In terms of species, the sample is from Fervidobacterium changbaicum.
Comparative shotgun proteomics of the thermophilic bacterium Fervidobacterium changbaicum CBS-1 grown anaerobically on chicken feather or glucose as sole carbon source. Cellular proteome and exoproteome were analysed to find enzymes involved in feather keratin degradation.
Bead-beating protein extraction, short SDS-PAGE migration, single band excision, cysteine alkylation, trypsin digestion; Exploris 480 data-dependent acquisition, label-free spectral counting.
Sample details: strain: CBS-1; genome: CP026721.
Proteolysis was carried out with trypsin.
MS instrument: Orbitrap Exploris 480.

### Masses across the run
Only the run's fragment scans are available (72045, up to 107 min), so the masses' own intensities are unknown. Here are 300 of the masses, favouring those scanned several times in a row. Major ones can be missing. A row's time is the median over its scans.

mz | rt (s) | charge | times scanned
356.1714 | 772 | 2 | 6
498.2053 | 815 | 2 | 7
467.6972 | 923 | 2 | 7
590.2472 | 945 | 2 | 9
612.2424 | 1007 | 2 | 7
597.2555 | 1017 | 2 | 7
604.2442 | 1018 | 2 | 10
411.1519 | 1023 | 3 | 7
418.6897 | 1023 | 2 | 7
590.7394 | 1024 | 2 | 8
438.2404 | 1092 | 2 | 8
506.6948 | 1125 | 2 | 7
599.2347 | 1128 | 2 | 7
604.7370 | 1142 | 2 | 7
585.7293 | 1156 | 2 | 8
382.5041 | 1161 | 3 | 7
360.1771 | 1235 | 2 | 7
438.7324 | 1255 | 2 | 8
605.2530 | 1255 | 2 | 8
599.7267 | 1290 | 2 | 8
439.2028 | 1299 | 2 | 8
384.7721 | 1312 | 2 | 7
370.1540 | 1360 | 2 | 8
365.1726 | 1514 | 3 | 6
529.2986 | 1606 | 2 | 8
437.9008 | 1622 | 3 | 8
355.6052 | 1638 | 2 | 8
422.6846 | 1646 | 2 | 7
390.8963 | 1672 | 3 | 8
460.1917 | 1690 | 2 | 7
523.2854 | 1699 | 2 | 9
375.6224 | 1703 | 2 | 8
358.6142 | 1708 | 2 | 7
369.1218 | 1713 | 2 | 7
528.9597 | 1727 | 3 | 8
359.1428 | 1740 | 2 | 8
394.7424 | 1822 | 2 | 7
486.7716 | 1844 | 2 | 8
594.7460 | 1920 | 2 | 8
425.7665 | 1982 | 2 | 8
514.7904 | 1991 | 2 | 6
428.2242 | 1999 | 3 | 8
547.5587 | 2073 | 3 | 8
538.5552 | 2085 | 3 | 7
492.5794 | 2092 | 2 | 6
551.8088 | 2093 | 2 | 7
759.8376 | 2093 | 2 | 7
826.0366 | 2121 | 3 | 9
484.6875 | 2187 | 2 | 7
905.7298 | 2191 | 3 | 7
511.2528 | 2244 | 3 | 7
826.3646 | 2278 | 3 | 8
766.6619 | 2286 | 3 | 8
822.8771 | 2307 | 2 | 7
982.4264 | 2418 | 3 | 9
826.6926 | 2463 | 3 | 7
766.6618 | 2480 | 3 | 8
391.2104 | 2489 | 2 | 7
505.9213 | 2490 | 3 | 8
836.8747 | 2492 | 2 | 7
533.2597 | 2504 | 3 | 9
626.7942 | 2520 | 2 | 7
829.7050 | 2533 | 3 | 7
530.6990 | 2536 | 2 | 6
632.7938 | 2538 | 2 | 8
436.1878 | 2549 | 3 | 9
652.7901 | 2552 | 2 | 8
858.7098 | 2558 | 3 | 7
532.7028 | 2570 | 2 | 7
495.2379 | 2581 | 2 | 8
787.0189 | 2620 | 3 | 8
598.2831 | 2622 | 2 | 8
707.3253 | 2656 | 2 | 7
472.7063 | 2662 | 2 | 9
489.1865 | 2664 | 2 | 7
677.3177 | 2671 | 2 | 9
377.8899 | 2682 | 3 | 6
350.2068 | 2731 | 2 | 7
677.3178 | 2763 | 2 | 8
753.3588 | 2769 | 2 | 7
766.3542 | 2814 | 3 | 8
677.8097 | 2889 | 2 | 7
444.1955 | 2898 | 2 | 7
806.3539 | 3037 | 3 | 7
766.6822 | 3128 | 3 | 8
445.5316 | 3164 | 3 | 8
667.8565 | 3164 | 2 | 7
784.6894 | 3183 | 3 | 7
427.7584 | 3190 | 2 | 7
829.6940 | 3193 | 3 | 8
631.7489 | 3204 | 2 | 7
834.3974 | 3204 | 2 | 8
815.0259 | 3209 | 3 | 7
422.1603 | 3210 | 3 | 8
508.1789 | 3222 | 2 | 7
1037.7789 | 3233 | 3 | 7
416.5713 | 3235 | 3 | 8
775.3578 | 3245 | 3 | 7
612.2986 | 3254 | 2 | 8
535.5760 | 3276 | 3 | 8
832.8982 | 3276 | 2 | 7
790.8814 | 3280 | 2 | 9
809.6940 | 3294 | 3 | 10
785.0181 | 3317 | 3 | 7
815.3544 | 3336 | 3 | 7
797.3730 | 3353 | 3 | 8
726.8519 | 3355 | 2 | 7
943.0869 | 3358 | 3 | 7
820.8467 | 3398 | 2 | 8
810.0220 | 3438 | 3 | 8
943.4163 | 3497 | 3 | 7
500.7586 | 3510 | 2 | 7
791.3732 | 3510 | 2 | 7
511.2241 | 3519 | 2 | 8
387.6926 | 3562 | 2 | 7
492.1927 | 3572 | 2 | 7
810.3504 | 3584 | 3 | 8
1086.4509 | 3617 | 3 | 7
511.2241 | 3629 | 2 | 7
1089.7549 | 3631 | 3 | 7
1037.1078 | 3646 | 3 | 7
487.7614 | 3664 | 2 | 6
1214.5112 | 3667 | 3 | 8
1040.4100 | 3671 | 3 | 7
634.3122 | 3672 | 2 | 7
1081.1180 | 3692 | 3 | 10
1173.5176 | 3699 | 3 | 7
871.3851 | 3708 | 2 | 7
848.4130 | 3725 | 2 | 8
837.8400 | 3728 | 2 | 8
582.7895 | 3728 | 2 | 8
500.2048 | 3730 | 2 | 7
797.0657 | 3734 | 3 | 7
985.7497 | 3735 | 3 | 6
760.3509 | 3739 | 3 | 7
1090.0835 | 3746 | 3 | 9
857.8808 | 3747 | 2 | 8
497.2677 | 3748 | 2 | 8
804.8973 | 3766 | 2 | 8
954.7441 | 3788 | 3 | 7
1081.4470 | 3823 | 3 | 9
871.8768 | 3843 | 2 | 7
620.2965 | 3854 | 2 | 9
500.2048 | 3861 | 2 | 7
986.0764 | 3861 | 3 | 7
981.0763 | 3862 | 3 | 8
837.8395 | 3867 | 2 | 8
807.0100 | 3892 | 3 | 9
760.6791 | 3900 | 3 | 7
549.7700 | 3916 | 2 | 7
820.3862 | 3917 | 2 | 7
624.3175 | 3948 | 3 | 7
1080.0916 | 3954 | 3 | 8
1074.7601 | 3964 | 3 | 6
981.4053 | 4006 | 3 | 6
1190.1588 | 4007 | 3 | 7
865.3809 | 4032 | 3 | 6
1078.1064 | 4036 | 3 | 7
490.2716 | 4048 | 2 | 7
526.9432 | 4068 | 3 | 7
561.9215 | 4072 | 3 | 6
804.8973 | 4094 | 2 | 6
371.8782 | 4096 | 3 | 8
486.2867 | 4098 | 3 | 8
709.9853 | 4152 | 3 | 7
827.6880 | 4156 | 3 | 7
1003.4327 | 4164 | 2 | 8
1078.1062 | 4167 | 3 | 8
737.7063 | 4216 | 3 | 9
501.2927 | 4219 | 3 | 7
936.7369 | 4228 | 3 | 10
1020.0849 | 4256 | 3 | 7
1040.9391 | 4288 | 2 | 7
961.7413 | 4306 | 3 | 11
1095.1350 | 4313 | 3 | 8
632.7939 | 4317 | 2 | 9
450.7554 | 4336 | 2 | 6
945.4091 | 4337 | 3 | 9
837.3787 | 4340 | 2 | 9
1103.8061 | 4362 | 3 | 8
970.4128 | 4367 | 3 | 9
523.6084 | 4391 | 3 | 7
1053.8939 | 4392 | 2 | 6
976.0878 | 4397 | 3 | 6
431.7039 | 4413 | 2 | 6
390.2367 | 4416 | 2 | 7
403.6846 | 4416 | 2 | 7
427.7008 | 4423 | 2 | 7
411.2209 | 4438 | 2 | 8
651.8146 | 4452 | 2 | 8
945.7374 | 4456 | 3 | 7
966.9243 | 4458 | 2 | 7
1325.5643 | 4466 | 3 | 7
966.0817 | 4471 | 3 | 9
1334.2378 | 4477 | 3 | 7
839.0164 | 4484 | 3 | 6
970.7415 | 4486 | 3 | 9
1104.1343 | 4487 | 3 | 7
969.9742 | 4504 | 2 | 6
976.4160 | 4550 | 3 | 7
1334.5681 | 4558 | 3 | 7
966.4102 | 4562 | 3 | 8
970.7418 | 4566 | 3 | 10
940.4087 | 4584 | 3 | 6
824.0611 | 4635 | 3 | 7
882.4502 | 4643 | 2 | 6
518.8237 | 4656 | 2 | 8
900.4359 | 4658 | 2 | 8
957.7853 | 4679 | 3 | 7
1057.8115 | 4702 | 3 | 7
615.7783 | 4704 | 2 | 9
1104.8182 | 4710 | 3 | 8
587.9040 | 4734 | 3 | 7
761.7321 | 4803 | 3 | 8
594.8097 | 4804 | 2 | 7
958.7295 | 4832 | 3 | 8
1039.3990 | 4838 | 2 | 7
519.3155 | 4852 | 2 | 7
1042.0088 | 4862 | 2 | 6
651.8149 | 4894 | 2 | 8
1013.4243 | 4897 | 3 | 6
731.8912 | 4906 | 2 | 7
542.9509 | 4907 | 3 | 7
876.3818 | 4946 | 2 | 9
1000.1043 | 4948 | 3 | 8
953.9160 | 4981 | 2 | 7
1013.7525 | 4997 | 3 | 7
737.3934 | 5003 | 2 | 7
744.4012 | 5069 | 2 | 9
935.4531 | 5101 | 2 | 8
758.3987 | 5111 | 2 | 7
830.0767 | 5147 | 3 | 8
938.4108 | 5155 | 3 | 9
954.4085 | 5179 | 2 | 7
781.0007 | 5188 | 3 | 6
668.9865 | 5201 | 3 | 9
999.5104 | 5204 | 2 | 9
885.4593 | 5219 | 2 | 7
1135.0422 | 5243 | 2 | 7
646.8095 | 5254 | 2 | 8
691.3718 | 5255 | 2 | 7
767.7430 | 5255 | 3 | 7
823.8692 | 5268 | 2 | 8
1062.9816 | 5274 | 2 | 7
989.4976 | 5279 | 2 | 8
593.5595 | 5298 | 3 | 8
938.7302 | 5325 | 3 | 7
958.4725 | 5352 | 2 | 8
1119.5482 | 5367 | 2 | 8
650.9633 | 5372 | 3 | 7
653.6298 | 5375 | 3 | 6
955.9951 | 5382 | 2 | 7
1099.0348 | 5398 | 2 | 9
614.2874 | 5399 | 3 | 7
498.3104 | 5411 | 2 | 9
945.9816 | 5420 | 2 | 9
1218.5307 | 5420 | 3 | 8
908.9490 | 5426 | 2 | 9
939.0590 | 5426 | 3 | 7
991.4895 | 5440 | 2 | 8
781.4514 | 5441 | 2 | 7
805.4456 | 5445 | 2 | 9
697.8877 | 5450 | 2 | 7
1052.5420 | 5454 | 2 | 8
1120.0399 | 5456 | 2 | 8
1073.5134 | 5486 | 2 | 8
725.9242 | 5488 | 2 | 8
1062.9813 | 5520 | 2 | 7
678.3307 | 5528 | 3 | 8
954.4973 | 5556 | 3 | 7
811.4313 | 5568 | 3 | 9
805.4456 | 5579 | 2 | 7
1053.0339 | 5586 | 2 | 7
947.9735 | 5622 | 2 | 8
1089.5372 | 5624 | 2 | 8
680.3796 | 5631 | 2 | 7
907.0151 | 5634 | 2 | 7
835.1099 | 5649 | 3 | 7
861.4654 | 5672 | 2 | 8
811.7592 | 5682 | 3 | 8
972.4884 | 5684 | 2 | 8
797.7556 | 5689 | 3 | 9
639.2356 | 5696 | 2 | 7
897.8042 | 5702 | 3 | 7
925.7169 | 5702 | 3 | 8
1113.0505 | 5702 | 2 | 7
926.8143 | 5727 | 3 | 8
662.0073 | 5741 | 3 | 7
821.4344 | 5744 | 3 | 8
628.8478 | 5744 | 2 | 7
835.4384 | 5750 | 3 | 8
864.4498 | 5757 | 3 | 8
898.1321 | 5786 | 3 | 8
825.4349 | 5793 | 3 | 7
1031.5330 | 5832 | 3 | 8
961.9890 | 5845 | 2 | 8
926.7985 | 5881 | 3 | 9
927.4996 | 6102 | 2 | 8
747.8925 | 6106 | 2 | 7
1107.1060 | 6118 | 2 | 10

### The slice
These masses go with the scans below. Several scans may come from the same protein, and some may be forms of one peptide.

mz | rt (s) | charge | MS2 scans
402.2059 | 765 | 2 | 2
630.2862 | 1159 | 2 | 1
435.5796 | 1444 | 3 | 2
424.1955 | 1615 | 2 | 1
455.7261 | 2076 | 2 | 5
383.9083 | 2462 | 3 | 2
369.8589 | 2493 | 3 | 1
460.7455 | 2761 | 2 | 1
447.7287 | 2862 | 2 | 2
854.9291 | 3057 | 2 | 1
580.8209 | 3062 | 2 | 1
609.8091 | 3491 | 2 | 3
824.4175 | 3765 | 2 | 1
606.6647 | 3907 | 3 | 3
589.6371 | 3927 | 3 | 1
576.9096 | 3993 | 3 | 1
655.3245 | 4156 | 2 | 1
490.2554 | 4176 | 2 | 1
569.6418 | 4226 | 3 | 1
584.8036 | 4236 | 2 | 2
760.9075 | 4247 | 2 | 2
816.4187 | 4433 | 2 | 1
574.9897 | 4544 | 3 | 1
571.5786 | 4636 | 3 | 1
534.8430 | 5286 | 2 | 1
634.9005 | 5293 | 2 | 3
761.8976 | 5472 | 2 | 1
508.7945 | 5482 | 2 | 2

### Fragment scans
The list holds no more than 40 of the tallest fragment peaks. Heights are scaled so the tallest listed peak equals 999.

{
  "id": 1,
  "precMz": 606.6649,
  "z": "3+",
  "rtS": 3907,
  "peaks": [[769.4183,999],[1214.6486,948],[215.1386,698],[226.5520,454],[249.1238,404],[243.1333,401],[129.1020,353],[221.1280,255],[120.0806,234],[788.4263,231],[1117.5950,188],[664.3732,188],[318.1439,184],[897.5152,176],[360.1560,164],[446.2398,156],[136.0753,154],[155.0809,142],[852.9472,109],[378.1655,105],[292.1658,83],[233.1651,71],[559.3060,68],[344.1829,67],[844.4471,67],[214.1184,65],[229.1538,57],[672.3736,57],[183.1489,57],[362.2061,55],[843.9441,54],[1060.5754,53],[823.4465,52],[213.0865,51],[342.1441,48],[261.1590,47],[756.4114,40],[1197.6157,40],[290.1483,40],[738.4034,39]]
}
Candidate: IETFLPGYKPGRPITE, 0.99
Labelled peaks: 672.3736 is y6, 769.4183 is y7, 897.5152 is y8, 1060.5754 is y9, 1117.5950 is y10, 559.3060 is y10++, 1214.6486 is y11, 664.3732 is y12++, 788.4263 is y14++, 852.9472 is y15++, 243.1333 is b2, 344.1829 is b3, 1197.6157 is y11-NH3, 843.9441 is y15-H2O++, 844.4471 is y15-NH3++, 215.1386 is a2, 155.0809 is int PG, 221.1280 is int TF-CO, 233.1651 is int FL-CO, 249.1238 is int TF, 261.1590 is int FL, 292.1658 is int YK, 318.1439 is int PGY, 360.1560 is int ETF-H2O, 362.2061 is int TFL, 378.1655 is int ETF, 446.2398 is int PGYK, 120.0806 is Imm-F, 136.0753 is Imm-Y

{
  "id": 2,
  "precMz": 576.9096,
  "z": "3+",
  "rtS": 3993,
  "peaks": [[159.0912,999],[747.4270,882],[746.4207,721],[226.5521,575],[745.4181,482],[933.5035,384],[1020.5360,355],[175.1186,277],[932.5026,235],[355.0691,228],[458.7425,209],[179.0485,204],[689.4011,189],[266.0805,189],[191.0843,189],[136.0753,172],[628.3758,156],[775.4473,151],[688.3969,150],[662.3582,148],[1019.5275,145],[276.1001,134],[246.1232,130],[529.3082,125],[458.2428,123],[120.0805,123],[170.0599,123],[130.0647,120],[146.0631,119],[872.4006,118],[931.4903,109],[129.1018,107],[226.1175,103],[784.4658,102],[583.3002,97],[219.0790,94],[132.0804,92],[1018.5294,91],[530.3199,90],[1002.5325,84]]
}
Candidate: DSC(cam)M(ox)SFLSAMDGVHR, 0.55; alternatively DSC(cam)MSFLSAM(ox)DGVHR, 0.05
Positional isomers that this scan does not fully resolve.
Labelled peaks, taking the likeliest candidate: 175.1186 is y1, 583.3002 is y5, 872.4006 is y8, 120.0805 is Imm-F
Likely co-fragmented peptide: RYALTGIPAGVVSVPAR [z=3] - 529.3082 is y5, 628.3758 is y6, 662.3582 is b6, 775.4473 is b7, 784.4658 is y8

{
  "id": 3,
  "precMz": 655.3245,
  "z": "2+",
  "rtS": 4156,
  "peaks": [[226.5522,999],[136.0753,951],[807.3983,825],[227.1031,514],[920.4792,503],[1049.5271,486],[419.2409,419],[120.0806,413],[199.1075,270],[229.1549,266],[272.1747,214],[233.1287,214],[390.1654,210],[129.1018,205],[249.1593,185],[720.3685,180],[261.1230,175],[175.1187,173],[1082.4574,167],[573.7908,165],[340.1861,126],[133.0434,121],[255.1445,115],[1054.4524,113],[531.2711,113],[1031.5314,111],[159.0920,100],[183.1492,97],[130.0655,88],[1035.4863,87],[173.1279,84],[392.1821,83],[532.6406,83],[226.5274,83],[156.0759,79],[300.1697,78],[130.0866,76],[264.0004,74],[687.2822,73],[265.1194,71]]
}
Candidate: YPEISSVDFPR, 0.99
Labelled peaks: 175.1187 is y1, 272.1747 is y2, 419.2409 is y3, 720.3685 is y6, 807.3983 is y7, 920.4792 is y8, 1049.5271 is y9, 573.7908 is y10++, 261.1230 is b2, 390.1654 is b3, 255.1445 is y2-NH3, 233.1287 is a2, 199.1075 is int PE-CO, 227.1031 is int PE, 340.1861 is int PEI, 120.0806 is Imm-F, 136.0753 is Imm-Y

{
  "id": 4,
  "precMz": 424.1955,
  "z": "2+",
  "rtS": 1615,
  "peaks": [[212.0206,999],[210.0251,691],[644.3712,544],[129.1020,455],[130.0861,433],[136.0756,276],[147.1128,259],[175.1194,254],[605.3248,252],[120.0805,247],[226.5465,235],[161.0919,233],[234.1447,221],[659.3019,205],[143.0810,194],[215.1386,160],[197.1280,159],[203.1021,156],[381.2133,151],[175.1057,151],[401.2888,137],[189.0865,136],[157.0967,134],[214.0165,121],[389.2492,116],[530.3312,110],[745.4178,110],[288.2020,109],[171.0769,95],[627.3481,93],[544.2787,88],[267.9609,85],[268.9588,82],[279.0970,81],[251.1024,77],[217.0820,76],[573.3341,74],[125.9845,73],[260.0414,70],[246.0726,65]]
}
Candidate: STDYFSK, 0.99
Labelled peaks: 147.1128 is y1, 234.1447 is y2, 381.2133 is y3, 544.2787 is y4, 659.3019 is y5, 189.0865 is b2, 129.1020 is y1-H2O, 130.0861 is y1-NH3, 171.0769 is b2-H2O, 161.0919 is a2, 120.0805 is Imm-F, 136.0756 is Imm-Y

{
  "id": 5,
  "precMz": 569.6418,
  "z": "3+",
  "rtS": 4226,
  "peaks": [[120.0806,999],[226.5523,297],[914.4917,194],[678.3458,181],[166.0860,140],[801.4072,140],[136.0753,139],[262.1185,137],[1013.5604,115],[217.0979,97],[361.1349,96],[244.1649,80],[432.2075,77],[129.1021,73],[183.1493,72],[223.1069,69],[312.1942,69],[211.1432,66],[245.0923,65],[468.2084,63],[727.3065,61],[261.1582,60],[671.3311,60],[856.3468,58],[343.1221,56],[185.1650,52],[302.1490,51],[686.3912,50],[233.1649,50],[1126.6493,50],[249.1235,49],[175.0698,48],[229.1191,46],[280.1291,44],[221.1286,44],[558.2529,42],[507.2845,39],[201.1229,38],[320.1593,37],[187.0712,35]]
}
Candidate: FNATFLVIDADKQPK, 0.99
Labelled peaks: 244.1649 is y2, 801.4072 is y7, 914.4917 is y8, 1013.5604 is y9, 507.2845 is y9++, 1126.6493 is y10, 262.1185 is b2, 129.1021 is y1-H2O, 245.0923 is b2-NH3, 187.0712 is int DA, 201.1229 is int ID-CO, 221.1286 is int TF-CO, 229.1191 is int ID, 233.1649 is int FL-CO, 249.1235 is int TF, 261.1582 is int FL, 302.1490 is int ATF-H2O, 320.1593 is int ATF, 120.0806 is Imm-F

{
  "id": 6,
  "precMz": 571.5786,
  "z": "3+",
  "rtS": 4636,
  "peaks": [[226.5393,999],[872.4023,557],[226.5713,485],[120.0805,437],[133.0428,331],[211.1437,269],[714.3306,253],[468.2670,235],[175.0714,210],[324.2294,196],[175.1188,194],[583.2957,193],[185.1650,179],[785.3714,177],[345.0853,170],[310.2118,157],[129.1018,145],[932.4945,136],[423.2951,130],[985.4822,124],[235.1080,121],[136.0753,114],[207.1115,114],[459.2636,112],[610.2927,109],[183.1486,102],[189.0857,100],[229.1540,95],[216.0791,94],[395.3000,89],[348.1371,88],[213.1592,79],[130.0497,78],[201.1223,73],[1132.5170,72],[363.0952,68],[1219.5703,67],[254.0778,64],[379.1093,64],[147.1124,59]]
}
Candidate: DSC(cam)MSFLSAMDGVHR, 0.99
Labelled peaks: 175.1188 is y1, 468.2670 is y4, 583.2957 is y5, 714.3306 is y6, 785.3714 is y7, 872.4023 is y8, 985.4822 is y9, 1219.5703 is y11, 610.2927 is y11++, 363.0952 is b3, 345.0853 is b3-H2O, 175.0714 is a2, 379.1093 is int SC(cam)M, 120.0805 is Imm-F, 133.0428 is Imm-C(cam)

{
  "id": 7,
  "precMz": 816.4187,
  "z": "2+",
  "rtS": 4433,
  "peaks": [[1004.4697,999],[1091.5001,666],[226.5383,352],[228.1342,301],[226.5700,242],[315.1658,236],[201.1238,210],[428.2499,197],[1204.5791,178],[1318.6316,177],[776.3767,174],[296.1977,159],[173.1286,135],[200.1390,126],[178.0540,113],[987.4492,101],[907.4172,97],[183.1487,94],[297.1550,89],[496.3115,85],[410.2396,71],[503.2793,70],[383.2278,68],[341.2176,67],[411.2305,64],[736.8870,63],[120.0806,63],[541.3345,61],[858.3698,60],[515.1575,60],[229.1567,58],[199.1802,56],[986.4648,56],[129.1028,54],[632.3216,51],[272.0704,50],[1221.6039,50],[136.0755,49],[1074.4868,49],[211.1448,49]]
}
Candidate: LSINLSPMGSENLEK, 0.99
Labelled peaks: 503.2793 is y4, 632.3216 is y5, 776.3767 is y7, 907.4172 is y8, 1004.4697 is y9, 1091.5001 is y10, 1204.5791 is y11, 1318.6316 is y12, 201.1238 is b2, 428.2499 is b4, 541.3345 is b5, 129.1028 is y1-H2O, 986.4648 is y9-H2O, 987.4492 is y9-NH3, 1074.4868 is y10-NH3, 296.1977 is b3-H2O, 410.2396 is b4-H2O, 173.1286 is a2, 200.1390 is int IN-CO, 228.1342 is int IN, 297.1550 is int SIN-H2O, 315.1658 is int SIN, 341.2176 is int INL

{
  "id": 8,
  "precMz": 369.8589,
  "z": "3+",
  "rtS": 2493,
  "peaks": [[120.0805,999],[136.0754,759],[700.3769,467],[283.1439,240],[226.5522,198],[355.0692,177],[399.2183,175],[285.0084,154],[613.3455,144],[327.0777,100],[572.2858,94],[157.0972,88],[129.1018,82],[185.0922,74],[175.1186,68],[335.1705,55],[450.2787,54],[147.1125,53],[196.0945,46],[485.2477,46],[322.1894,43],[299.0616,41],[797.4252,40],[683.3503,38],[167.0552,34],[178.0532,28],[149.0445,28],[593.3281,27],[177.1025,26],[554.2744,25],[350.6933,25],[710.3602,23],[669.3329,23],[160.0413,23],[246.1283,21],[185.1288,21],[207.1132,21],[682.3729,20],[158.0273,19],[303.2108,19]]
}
Candidate: FYPSYFRK, 0.99
Labelled peaks: 147.1125 is y1, 303.2108 is y2, 450.2787 is y3, 613.3455 is y4, 700.3769 is y5, 350.6933 is y5++, 797.4252 is y6, 399.2183 is y6++, 129.1018 is y1-H2O, 682.3729 is y5-H2O, 683.3503 is y5-NH3, 283.1439 is a2, 157.0972 is int PS-CO, 185.0922 is int PS, 554.2744 is int SYFR, 120.0805 is Imm-F, 136.0754 is Imm-Y

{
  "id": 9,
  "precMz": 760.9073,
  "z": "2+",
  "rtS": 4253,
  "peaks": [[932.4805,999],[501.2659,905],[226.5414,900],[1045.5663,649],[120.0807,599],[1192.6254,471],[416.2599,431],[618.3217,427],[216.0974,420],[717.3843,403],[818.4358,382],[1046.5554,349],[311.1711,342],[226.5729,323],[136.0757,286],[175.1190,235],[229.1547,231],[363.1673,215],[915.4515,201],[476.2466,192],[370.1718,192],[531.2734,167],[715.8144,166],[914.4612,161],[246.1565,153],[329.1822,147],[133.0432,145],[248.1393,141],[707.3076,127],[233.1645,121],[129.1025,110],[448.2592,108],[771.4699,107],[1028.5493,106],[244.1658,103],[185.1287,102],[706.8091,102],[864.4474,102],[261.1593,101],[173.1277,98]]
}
Candidate: ISQFLNTVSDGIAR, 0.99
Labelled peaks: 175.1190 is y1, 246.1565 is y2, 416.2599 is y4, 618.3217 is y6, 717.3843 is y7, 818.4358 is y8, 932.4805 is y9, 1045.5663 is y10, 1192.6254 is y11, 329.1822 is b3, 476.2466 is b4, 914.4612 is y9-H2O, 915.4515 is y9-NH3, 311.1711 is b3-H2O, 173.1277 is a2, 448.2592 is a4, 185.1287 is int IA, 216.0974 is int SQ, 233.1645 is int FL-CO, 261.1593 is int FL, 363.1673 is int SQF, 120.0807 is Imm-F

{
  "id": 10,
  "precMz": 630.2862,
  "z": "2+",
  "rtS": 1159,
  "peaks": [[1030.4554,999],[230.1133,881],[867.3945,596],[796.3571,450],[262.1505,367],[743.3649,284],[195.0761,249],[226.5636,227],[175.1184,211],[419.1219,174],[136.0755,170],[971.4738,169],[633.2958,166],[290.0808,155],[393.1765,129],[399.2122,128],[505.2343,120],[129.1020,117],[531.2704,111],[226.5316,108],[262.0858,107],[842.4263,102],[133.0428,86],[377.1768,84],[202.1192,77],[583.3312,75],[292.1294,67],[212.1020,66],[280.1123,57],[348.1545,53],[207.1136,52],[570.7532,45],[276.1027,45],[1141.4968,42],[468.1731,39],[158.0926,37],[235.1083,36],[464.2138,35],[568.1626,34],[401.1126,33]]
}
Candidate: TQYAYQQDSR, 0.99
Labelled peaks: 175.1184 is y1, 262.1505 is y2, 377.1768 is y3, 505.2343 is y4, 633.2958 is y5, 796.3571 is y6, 867.3945 is y7, 1030.4554 is y8, 230.1133 is b2, 393.1765 is b3, 464.2138 is b4, 158.0926 is y1-NH3, 1141.4968 is y9-NH3, 570.7532 is y9-H2O++, 212.1020 is b2-H2O, 202.1192 is a2, 207.1136 is int YA-CO, 235.1083 is int YA, 292.1294 is int QY, 136.0755 is Imm-Y

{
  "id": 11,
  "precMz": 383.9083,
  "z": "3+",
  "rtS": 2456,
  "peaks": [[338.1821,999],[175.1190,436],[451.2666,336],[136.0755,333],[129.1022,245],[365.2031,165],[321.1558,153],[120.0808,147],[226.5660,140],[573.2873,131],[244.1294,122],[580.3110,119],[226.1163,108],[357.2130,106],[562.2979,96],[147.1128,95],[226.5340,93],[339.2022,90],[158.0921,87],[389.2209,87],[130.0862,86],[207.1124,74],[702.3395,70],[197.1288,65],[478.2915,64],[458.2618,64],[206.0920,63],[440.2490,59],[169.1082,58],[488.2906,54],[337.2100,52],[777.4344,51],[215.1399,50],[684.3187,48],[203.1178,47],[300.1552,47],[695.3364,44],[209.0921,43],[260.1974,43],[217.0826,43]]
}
Candidate: RAHILEGLIK, 0.90
Labelled peaks: 147.1128 is y1, 260.1974 is y2, 365.2031 is b3, 478.2915 is b4, 777.4344 is b7, 389.2209 is b7++, 129.1022 is y1-H2O, 130.0862 is y1-NH3, 337.2100 is a3

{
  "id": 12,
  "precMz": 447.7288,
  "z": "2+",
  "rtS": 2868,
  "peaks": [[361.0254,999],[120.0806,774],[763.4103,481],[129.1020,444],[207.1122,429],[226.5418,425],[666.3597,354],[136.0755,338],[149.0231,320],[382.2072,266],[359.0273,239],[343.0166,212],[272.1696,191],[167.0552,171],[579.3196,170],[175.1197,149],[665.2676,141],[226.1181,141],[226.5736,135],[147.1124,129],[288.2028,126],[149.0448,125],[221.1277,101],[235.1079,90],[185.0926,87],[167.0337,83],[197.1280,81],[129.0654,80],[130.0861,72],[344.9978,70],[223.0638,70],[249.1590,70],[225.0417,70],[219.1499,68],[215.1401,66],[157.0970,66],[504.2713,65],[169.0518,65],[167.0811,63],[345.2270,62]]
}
Candidate: MPSSFGIR, 0.99
Labelled peaks: 175.1197 is y1, 288.2028 is y2, 345.2270 is y3, 579.3196 is y5, 666.3597 is y6, 763.4103 is y7, 382.2072 is y7++, 120.0806 is Imm-F

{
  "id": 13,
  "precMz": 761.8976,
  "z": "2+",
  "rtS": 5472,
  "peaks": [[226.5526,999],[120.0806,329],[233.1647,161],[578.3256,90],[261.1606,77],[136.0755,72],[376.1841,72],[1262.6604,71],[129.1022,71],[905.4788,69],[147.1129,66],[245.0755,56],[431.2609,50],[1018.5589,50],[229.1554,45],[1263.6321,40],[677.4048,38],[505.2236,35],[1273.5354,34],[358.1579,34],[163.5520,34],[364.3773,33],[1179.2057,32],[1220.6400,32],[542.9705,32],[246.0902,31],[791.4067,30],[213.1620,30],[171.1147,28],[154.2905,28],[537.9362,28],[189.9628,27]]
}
Candidate: FLDEINNVFANVK, 0.99
Labelled peaks: 147.1129 is y1, 431.2609 is y4, 578.3256 is y5, 677.4048 is y6, 905.4788 is y8, 1018.5589 is y9, 1262.6604 is y11, 261.1606 is b2, 376.1841 is b3, 505.2236 is b4, 129.1022 is y1-H2O, 229.1554 is y2-NH3, 233.1647 is a2, 245.0755 is int DE, 358.1579 is int LDE, 120.0806 is Imm-F

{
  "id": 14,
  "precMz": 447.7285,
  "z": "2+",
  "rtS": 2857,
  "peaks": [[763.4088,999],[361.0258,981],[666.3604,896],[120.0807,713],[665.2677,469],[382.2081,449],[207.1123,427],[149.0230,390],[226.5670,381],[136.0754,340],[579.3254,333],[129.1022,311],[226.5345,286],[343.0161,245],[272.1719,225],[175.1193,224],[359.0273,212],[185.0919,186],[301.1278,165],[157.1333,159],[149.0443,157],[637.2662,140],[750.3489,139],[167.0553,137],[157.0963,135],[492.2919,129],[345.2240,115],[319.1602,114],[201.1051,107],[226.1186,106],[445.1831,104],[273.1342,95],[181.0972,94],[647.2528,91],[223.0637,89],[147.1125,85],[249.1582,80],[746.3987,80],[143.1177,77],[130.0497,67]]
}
Same precursor as scan 12 and at about the same time. Recurring here: scan 12's y1, y3, y5, y6, y7 and y7++.
Candidate: MPSSFGIR, 0.99
Labelled peaks: 175.1193 is y1, 345.2240 is y3, 492.2919 is y4, 579.3254 is y5, 666.3604 is y6, 763.4088 is y7, 382.2081 is y7++, 201.1051 is a2, 120.0807 is Imm-F

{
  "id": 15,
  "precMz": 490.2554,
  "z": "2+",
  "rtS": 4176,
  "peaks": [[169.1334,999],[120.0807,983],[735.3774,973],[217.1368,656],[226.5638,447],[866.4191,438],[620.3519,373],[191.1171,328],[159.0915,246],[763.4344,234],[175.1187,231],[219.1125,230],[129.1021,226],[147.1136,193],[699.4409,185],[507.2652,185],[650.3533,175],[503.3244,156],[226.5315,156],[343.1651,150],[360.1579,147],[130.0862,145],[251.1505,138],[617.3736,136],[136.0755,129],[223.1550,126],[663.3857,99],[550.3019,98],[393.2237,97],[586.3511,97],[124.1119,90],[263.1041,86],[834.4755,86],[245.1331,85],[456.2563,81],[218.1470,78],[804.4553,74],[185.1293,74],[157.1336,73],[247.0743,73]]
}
Candidate: LMDLNAFR, 0.99
Labelled peaks: 175.1187 is y1, 393.2237 is y3, 507.2652 is y4, 620.3519 is y5, 735.3774 is y6, 866.4191 is y7, 245.1331 is b2, 360.1579 is b3, 217.1368 is a2, 191.1171 is int AF-CO, 219.1125 is int AF, 247.0743 is int MD, 120.0807 is Imm-F

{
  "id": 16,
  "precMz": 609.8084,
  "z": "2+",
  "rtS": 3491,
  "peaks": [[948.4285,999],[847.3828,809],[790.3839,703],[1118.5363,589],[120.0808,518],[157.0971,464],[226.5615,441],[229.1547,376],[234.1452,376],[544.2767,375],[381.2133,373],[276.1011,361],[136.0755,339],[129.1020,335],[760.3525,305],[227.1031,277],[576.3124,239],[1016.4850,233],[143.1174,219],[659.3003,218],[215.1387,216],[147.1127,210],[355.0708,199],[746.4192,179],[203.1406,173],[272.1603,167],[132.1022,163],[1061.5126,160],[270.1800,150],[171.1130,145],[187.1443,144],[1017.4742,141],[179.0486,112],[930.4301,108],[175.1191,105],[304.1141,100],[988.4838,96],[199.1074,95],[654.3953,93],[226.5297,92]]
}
Candidate: VGLTSTDYFSK isolated at M+1, 0.99
Labelled peaks: 147.1127 is y1, 234.1452 is y2, 381.2133 is y3, 544.2767 is y4, 659.3003 is y5, 760.3525 is y6, 847.3828 is y7, 948.4285 is y8, 1061.5126 is y9, 1118.5363 is y10, 157.0971 is b2, 270.1800 is b3, 129.1020 is a2, 143.1174 is int GL-CO, 171.1130 is int GL, 187.1443 is int LT-CO, 215.1387 is int LT, 272.1603 is int GLT, 304.1141 is int STD, 120.0808 is Imm-F, 136.0755 is Imm-Y

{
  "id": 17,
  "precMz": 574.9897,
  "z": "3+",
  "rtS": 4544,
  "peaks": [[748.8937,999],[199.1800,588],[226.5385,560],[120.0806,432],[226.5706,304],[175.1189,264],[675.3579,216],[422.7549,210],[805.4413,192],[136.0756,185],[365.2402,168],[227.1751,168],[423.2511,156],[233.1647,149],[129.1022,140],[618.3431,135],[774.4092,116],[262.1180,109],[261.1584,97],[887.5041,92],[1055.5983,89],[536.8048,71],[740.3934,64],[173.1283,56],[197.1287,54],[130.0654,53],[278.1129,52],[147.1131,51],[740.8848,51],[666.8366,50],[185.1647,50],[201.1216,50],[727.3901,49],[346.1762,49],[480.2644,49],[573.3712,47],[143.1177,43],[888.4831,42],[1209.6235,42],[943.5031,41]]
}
Candidate: IIFNYIDDRTAIIR, 0.99
Labelled peaks: 175.1189 is y1, 573.3712 is y5, 365.2402 is y6++, 422.7549 is y7++, 480.2644 is y8++, 536.8048 is y9++, 618.3431 is y10++, 675.3579 is y11++, 748.8937 is y12++, 805.4413 is y13++, 227.1751 is b2, 1055.5983 is y9-NH3, 666.8366 is y11-NH3++, 740.3934 is y12-NH3++, 199.1800 is a2, 233.1647 is int IF-CO, 261.1584 is int IF, 262.1180 is int FN, 278.1129 is int NY, 120.0806 is Imm-F, 136.0756 is Imm-Y

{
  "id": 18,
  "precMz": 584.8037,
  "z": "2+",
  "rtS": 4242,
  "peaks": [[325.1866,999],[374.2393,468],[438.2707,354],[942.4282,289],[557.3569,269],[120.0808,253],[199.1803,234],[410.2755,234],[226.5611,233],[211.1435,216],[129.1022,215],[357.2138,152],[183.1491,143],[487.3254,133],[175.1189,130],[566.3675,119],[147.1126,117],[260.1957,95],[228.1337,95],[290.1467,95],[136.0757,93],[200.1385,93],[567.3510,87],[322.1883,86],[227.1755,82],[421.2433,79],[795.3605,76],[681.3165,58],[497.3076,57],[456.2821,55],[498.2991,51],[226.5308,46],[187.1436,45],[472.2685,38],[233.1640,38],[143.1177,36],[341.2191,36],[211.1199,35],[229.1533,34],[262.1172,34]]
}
Candidate: IIFNYIDDR, 0.99
Labelled peaks: 175.1189 is y1, 290.1467 is y2, 681.3165 is y5, 795.3605 is y6, 942.4282 is y7, 227.1755 is b2, 374.2393 is b3, 199.1803 is a2, 120.0808 is Imm-F, 136.0757 is Imm-Y

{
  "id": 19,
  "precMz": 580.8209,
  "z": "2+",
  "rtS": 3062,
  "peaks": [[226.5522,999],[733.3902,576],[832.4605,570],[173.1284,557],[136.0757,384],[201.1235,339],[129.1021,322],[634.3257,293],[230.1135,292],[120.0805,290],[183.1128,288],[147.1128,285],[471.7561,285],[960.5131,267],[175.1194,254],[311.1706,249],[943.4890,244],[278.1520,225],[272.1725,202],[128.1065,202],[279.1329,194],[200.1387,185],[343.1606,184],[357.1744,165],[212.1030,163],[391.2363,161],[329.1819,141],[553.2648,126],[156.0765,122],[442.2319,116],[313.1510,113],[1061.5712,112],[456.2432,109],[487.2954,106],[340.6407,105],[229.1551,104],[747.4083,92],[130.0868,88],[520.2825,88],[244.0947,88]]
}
Candidate: VTQVVNEIMK, 0.99
Labelled peaks: 147.1128 is y1, 278.1520 is y2, 391.2363 is y3, 520.2825 is y4, 634.3257 is y5, 733.3902 is y6, 832.4605 is y7, 960.5131 is y8, 1061.5712 is y9, 201.1235 is b2, 329.1819 is b3, 129.1021 is y1-H2O, 130.0868 is y1-NH3, 943.4890 is y8-NH3, 471.7561 is y8-H2O++, 183.1128 is b2-H2O, 311.1706 is b3-H2O, 173.1284 is a2, 212.1030 is int TQ-H2O, 230.1135 is int TQ, 244.0947 is int NE, 343.1606 is int VNE, 357.1744 is int NEI, 442.2319 is int VVNE, 456.2432 is int VNEI

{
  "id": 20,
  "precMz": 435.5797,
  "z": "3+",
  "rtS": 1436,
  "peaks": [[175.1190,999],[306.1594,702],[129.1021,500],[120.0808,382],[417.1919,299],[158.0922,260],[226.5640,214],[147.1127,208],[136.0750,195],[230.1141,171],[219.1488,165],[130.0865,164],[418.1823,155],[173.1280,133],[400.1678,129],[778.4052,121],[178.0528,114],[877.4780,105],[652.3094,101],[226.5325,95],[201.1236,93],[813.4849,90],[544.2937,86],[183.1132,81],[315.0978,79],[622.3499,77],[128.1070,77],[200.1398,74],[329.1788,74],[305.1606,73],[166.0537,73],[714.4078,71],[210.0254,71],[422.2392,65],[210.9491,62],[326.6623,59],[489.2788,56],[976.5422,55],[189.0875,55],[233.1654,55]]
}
Against scan 19, the neutral mass is about 144.09 Da heavier. The peaks in common include scan 19's b2, b3 and y1. Shifted by that mass: that scan's y2 to 422.2392 (y3 here), y5 to 778.4052 (y6 here), y6 to 877.4780 (y7 here), y7 to 976.5422 (y8 here).
Candidate: VTQVVNEIM(ox)KK, 0.99
Labelled peaks: 147.1127 is y1, 422.2392 is y3, 778.4052 is y6, 877.4780 is y7, 976.5422 is y8, 201.1236 is b2, 329.1788 is b3, 129.1021 is y1-H2O, 130.0865 is y1-NH3, 714.4078 is y6-CH4SO, 544.2937 is y9-NH3++, 183.1132 is b2-H2O, 173.1280 is a2

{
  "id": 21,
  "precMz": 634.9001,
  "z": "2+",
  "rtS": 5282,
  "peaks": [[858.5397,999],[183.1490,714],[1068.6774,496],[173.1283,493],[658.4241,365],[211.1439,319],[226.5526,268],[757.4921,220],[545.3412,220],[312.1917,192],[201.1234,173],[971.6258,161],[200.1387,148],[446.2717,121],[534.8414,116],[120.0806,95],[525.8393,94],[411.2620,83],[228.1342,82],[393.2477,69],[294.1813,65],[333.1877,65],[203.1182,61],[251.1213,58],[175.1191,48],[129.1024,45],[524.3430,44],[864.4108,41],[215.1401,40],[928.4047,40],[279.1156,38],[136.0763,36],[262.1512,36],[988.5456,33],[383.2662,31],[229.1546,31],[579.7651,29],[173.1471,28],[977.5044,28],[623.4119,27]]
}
Candidate: TVPITVLVLASR, 0.99
Labelled peaks: 175.1191 is y1, 262.1512 is y2, 333.1877 is y3, 446.2717 is y4, 545.3412 is y5, 658.4241 is y6, 757.4921 is y7, 858.5397 is y8, 971.6258 is y9, 1068.6774 is y10, 534.8414 is y10++, 201.1234 is b2, 411.2620 is b4, 525.8393 is y10-H2O++, 393.2477 is b4-H2O, 173.1283 is a2, 383.2662 is a4, 183.1490 is int PI-CO, 211.1439 is int PI, 215.1401 is int IT, 294.1813 is int PIT-H2O, 312.1917 is int PIT, 524.3430 is int PITVL, 623.4119 is int PITVLV

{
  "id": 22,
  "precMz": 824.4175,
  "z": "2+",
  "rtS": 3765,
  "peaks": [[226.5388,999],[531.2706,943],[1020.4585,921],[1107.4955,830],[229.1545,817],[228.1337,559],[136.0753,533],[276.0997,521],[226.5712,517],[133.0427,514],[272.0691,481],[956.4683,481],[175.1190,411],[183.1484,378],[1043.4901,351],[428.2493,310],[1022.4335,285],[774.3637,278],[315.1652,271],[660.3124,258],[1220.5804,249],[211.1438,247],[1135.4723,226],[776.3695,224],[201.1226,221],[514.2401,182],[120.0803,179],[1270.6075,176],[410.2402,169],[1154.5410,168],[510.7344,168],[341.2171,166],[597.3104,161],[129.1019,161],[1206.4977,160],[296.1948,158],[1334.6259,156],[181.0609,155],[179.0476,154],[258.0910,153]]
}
Relative to scan 7, this peptide measures about 16.00 Da heavier. The peaks in common include that scan's b2, b4 and y7. Shifted by that mass: that scan's y9 to 1020.4585, y10 to 1107.4955, y11 to 1220.5804, y12 to 1334.6259.
Candidate: LSINLSPM(ox)GSENLEK, 0.90
Labelled peaks: 776.3695 is y7, 1020.4585 is y9, 510.7344 is y9++, 1107.4955 is y10, 1220.5804 is y11, 1334.6259 is y12, 201.1226 is b2, 428.2493 is b4, 129.1019 is y1-H2O, 956.4683 is y9-CH4SO, 1043.4901 is y10-CH4SO, 296.1948 is b3-H2O, 410.2402 is b4-H2O, 315.1652 is int SIN, 341.2171 is int INL

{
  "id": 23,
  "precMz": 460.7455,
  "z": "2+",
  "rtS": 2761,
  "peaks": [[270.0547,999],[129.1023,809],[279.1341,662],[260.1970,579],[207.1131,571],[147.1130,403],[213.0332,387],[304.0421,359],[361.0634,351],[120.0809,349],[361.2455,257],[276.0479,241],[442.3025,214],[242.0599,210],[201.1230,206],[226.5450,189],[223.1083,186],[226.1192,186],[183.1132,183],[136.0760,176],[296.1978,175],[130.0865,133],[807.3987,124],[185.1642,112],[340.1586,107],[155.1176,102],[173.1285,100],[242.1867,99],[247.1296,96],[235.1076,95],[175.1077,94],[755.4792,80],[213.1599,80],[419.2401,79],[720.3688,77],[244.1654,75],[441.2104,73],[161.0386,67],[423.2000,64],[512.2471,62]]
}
Candidate: ISSVDFPR, 0.45
Labelled peaks: 419.2401 is y3, 720.3688 is y6, 807.3987 is y7, 201.1230 is b2, 183.1132 is b2-H2O, 173.1285 is a2, 120.0809 is Imm-F

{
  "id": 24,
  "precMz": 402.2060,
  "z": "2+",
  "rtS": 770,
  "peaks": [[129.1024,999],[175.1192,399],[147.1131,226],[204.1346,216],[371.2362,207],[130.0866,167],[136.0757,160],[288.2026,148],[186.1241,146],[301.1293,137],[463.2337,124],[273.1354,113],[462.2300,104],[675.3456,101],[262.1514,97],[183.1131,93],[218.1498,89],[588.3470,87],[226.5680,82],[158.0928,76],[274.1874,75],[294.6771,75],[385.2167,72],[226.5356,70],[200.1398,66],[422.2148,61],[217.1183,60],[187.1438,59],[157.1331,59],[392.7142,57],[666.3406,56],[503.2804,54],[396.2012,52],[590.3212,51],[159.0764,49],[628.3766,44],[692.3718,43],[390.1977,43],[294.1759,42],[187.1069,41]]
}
Candidate: HYIADGK, 0.99
Labelled peaks: 147.1131 is y1, 204.1346 is y2, 390.1977 is y4, 503.2804 is y5, 666.3406 is y6, 301.1293 is b2, 129.1024 is y1-H2O, 130.0866 is y1-NH3, 186.1241 is y2-H2O, 187.1069 is y2-NH3, 396.2012 is b3-H2O, 273.1354 is a2, 136.0757 is Imm-Y

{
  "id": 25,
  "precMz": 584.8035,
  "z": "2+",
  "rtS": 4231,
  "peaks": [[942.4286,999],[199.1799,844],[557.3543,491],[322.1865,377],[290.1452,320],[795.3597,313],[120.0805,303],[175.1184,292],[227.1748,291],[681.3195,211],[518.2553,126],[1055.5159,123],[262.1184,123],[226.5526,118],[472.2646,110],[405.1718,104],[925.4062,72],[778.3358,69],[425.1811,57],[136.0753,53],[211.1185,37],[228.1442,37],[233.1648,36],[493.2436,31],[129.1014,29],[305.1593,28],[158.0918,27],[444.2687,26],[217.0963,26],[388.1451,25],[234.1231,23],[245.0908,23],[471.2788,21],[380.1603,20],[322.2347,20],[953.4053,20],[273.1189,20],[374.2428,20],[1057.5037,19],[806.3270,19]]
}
Same precursor as scan 18 and at about the same time. Shared peaks include that scan's b2, b3, y1, y2, y5, y6 and y7.
Candidate: IIFNYIDDR, 0.99
Labelled peaks: 175.1184 is y1, 290.1452 is y2, 405.1718 is y3, 518.2553 is y4, 681.3195 is y5, 795.3597 is y6, 942.4286 is y7, 1055.5159 is y8, 227.1748 is b2, 374.2428 is b3, 158.0918 is y1-NH3, 273.1189 is y2-NH3, 388.1451 is y3-NH3, 778.3358 is y6-NH3, 925.4062 is y7-NH3, 199.1799 is a2, 234.1231 is int FN-CO, 262.1184 is int FN, 425.1811 is int FNY, 120.0805 is Imm-F, 136.0753 is Imm-Y

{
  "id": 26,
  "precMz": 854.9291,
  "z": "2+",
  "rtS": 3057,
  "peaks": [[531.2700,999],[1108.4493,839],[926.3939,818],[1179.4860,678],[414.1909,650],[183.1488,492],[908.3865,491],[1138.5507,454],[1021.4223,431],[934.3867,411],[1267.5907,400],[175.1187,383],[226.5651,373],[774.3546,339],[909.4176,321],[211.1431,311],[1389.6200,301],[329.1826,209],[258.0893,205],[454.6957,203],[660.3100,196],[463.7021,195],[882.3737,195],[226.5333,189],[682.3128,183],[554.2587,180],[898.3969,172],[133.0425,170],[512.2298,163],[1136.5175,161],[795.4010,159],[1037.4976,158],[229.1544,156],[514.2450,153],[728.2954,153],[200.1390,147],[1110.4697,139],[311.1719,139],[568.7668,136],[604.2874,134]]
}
Candidate: LTNLETQNLQSEYR, 0.99
Labelled peaks: 175.1187 is y1, 554.2587 is y4, 682.3128 is y5, 795.4010 is y6, 1037.4976 is y8, 1138.5507 is y9, 1267.5907 is y10, 329.1826 is b3, 311.1719 is b3-H2O

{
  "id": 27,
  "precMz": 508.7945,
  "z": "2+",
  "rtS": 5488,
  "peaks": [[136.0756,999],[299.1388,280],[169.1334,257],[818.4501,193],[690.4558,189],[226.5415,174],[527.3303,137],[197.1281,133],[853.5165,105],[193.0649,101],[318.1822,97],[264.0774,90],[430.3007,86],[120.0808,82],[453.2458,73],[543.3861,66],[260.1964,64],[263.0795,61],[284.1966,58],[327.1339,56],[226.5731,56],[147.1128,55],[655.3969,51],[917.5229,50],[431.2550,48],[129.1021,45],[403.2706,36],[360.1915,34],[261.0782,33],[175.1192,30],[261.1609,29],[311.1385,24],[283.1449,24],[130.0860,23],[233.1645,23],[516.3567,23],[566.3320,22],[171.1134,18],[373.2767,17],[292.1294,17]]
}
Candidate: YYFLGLLK, 0.99
Labelled peaks: 147.1128 is y1, 260.1964 is y2, 373.2767 is y3, 430.3007 is y4, 543.3861 is y5, 690.4558 is y6, 853.5165 is y7, 327.1339 is b2, 129.1021 is y1-H2O, 130.0860 is y1-NH3, 299.1388 is a2, 171.1134 is int LG, 233.1645 is int FL-CO, 261.1609 is int FL, 283.1449 is int YF-CO, 284.1966 is int LGL, 311.1385 is int YF, 318.1822 is int FLG, 120.0808 is Imm-F, 136.0756 is Imm-Y

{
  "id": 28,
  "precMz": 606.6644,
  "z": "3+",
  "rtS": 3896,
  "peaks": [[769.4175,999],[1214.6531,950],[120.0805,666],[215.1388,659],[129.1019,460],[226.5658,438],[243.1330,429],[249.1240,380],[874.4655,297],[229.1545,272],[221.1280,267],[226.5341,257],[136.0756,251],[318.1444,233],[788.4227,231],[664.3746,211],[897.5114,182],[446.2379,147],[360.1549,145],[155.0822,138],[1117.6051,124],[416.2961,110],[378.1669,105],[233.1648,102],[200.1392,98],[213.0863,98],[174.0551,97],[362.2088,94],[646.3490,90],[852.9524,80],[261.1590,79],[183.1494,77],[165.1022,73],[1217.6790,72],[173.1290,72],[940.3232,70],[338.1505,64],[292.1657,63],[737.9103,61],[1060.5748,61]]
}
The same precursor as scan 1 and at about the same time. The peaks in common include scan 1's y7, y8, y9, y10, y11, y12++, y14++ and y15++.
Candidate: IETFLPGYKPGRPITE, 0.99
Labelled peaks: 769.4175 is y7, 897.5114 is y8, 1060.5748 is y9, 1117.6051 is y10, 1214.6531 is y11, 664.3746 is y12++, 737.9103 is y13++, 788.4227 is y14++, 852.9524 is y15++, 243.1330 is b2, 215.1388 is a2, 155.0822 is int PG, 221.1280 is int TF-CO, 233.1648 is int FL-CO, 249.1240 is int TF, 261.1590 is int FL, 292.1657 is int YK, 318.1444 is int PGY, 360.1549 is int ETF-H2O, 362.2088 is int TFL, 378.1669 is int ETF, 446.2379 is int PGYK, 120.0805 is Imm-F, 136.0756 is Imm-Y

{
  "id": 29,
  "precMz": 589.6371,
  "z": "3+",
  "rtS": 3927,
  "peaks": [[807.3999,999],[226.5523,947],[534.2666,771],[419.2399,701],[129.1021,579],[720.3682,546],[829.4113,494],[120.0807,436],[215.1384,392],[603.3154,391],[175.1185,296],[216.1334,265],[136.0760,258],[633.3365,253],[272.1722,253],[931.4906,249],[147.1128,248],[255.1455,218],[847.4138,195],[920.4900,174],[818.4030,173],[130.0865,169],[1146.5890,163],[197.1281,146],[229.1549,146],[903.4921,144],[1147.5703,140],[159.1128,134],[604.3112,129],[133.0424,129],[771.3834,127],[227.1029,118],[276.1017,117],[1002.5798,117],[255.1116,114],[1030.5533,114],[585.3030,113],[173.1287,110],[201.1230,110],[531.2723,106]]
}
Against scan 3, the neutral mass is about 457.26 Da heavier. The peaks in common include that scan's y1, y2, y3, y6, y7 and y8. Moved by the same mass: that scan's b3 to 847.4138 (b7 here).
Candidate: ELSKYPEISSVDFPR, 0.99
Labelled peaks: 175.1185 is y1, 272.1722 is y2, 419.2399 is y3, 534.2666 is y4, 633.3365 is y5, 720.3682 is y6, 807.3999 is y7, 920.4900 is y8, 1146.5890 is y10, 847.4138 is b7, 255.1455 is y2-NH3, 603.3154 is b5-H2O, 829.4113 is b7-H2O, 215.1384 is a2, 173.1287 is int LS-CO, 201.1230 is int LS, 216.1334 is int SK, 227.1029 is int PE, 120.0807 is Imm-F, 136.0760 is Imm-Y

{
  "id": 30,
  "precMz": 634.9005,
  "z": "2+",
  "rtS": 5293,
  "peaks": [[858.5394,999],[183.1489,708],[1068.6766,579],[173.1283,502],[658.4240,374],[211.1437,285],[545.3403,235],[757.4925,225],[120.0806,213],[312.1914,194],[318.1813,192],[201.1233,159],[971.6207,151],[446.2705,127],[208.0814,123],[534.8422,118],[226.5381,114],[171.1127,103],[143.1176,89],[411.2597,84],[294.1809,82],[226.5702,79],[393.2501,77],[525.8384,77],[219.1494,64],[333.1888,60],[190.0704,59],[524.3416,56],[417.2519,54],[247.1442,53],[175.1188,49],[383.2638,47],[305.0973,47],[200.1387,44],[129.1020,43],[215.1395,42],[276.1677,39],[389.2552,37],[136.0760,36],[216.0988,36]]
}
The same precursor as scan 21 and at about the same time. Recurring here: that scan's y4, y5, y6, y7, y8, y9, y10 and y10++.
Candidate: TVPITVLVLASR, 0.99
Labelled peaks: 175.1188 is y1, 333.1888 is y3, 446.2705 is y4, 545.3403 is y5, 658.4240 is y6, 757.4925 is y7, 858.5394 is y8, 971.6207 is y9, 1068.6766 is y10, 534.8422 is y10++, 201.1233 is b2, 411.2597 is b4, 525.8384 is y10-H2O++, 393.2501 is b4-H2O, 173.1283 is a2, 383.2638 is a4, 183.1489 is int PI-CO, 211.1437 is int PI, 215.1395 is int IT, 294.1809 is int PIT-H2O, 312.1914 is int PIT, 524.3416 is int PITVL

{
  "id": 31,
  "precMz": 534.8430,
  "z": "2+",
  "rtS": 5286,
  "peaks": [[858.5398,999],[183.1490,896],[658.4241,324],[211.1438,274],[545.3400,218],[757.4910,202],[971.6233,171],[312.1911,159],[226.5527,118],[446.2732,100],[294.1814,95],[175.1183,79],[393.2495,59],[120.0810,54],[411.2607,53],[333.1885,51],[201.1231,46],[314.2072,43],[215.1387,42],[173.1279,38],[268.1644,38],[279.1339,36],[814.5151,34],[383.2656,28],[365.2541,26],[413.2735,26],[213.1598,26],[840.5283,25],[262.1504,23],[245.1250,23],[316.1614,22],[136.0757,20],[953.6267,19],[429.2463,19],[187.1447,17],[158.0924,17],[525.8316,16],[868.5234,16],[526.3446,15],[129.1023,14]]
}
Compared with scan 21, this peptide measures about 200.11 Da lighter. Recurring here: scan 21's y2, y3, y4, y5, y6, y7, y8 and y9. Shifted by that mass: scan 21's b4 to 211.1438 (b2 here).
Candidate: PITVLVLASR, 0.99
Labelled peaks: 175.1183 is y1, 262.1504 is y2, 333.1885 is y3, 446.2732 is y4, 545.3400 is y5, 658.4241 is y6, 757.4910 is y7, 858.5398 is y8, 971.6233 is y9, 211.1438 is b2, 312.1911 is b3, 411.2607 is b4, 158.0924 is y1-NH3, 245.1250 is y2-NH3, 316.1614 is y3-NH3, 429.2463 is y4-NH3, 840.5283 is y8-H2O, 294.1814 is b3-H2O, 393.2495 is b4-H2O, 183.1490 is a2, 383.2656 is a4, 525.8316 is precursor-H2O++, 173.1279 is int TV-CO, 187.1447 is int IT-CO, 201.1231 is int TV, 213.1598 is int VL, 215.1387 is int IT, 314.2072 is int ITV, 413.2735 is int TVLV

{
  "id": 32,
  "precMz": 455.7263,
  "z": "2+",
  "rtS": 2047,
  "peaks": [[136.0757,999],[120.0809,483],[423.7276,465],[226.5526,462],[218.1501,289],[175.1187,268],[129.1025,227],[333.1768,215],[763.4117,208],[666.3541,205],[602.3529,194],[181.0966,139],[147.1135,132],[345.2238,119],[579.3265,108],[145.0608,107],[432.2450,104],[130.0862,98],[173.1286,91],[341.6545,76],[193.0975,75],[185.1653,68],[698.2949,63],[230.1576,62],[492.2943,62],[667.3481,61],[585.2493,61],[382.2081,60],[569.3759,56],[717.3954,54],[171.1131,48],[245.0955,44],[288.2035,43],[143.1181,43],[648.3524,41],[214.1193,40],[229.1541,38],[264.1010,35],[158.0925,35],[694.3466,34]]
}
Compared with scan 12, the neutral mass is about 16.00 Da heavier. The peaks in common include that scan's y1, y2, y3, y5, y6, y7 and y7++.
Candidate: M(ox)PSSFGIR, 0.99
Labelled peaks: 175.1187 is y1, 288.2035 is y2, 345.2238 is y3, 492.2943 is y4, 579.3265 is y5, 666.3541 is y6, 763.4117 is y7, 382.2081 is y7++, 245.0955 is b2, 158.0925 is y1-NH3, 648.3524 is y6-H2O, 181.0966 is b2-CH4SO, 423.7276 is precursor-CH4SO++, 120.0809 is Imm-F

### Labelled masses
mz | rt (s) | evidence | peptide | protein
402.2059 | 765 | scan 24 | HYIADGK | RND transporter (A0ABX5QPI9)
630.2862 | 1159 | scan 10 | TQYAYQQDSR | gyrA
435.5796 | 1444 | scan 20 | VTQVVNEIM(ox)KK | RND transporter (A0ABX5QPI9)
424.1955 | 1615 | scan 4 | STDYFSK | RND transporter (A0ABX5QPI9)
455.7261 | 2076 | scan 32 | M(ox)PSSFGIR | RND transporter (A0ABX5QPI9)
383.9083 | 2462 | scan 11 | RAHILEGLIK | gyrA
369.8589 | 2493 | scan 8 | FYPSYFRK | Chemotaxis protein (A0ABX5QQ50)
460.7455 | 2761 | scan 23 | ISSVDFPR (only a guess) | RND transporter (A0ABX5QPI9), if the peptide is right
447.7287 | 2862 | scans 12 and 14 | MPSSFGIR | RND transporter (A0ABX5QPI9)
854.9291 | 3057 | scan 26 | LTNLETQNLQSEYR | gyrA
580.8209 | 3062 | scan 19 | VTQVVNEIMK | RND transporter (A0ABX5QPI9)
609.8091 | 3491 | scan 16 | VGLTSTDYFSK isolated at M+1 | RND transporter (A0ABX5QPI9)
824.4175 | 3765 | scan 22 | LSINLSPM(ox)GSENLEK | RND transporter (A0ABX5QPI9)
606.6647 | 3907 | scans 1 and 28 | IETFLPGYKPGRPITE | RND transporter (A0ABX5QPI9)
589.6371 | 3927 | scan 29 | ELSKYPEISSVDFPR | RND transporter (A0ABX5QPI9)
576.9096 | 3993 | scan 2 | DSC(cam)M(ox)SFLSAMDGVHR (uncertain) | Chemotaxis protein (A0ABX5QQ50), if the peptide is right
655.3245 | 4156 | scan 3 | YPEISSVDFPR | RND transporter (A0ABX5QPI9)
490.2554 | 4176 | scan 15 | LMDLNAFR | gyrA
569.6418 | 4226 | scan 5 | FNATFLVIDADKQPK | gyrA
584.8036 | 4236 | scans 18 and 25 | IIFNYIDDR | Chemotaxis protein (A0ABX5QQ50)
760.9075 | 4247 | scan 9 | ISQFLNTVSDGIAR | Chemotaxis protein (A0ABX5QQ50)
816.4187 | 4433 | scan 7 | LSINLSPMGSENLEK | RND transporter (A0ABX5QPI9)
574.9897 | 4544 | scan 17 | IIFNYIDDRTAIIR | Chemotaxis protein (A0ABX5QQ50)
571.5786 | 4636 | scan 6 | DSC(cam)MSFLSAMDGVHR | Chemotaxis protein (A0ABX5QQ50)
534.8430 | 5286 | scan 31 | PITVLVLASR | RND transporter (A0ABX5QPI9)
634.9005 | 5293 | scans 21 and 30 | TVPITVLVLASR | RND transporter (A0ABX5QPI9)
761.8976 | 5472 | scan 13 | FLDEINNVFANVK | Chemotaxis protein (A0ABX5QQ50)
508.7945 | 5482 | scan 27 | YYFLGLLK | Chemotaxis protein (A0ABX5QQ50)

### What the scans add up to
- Scans 1, 3, 4, 7, 12, 14, 16, 19, 20, 21, 22, 24, 28, 29, 30, 31 and 32: 12 peptides of RND transporter (CBS1_00335, A0ABX5QPI9). These scans cover residues 41-56, 347-354, 384-394, 440-466, 473-479 and 483-508 of its 693 residues. Scan 23 may belong here too.
- Scans 5, 10, 11, 15 and 26: 5 peptides of DNA gyrase subunit A (gyrA, A0ABX5QQI1). These scans cover residues 342-356, 379-398, 445-458 and 533-540 of its 825 residues.
- Scans 6, 8, 9, 13, 17, 18, 25 and 27: 7 peptides of Chemotaxis protein (CBS1_00680, A0ABX5QQ50). These scans cover residues 81-103, 117-130, 139-146, 477-490 and 575-587 of its 605 residues. Scan 2 may belong here too.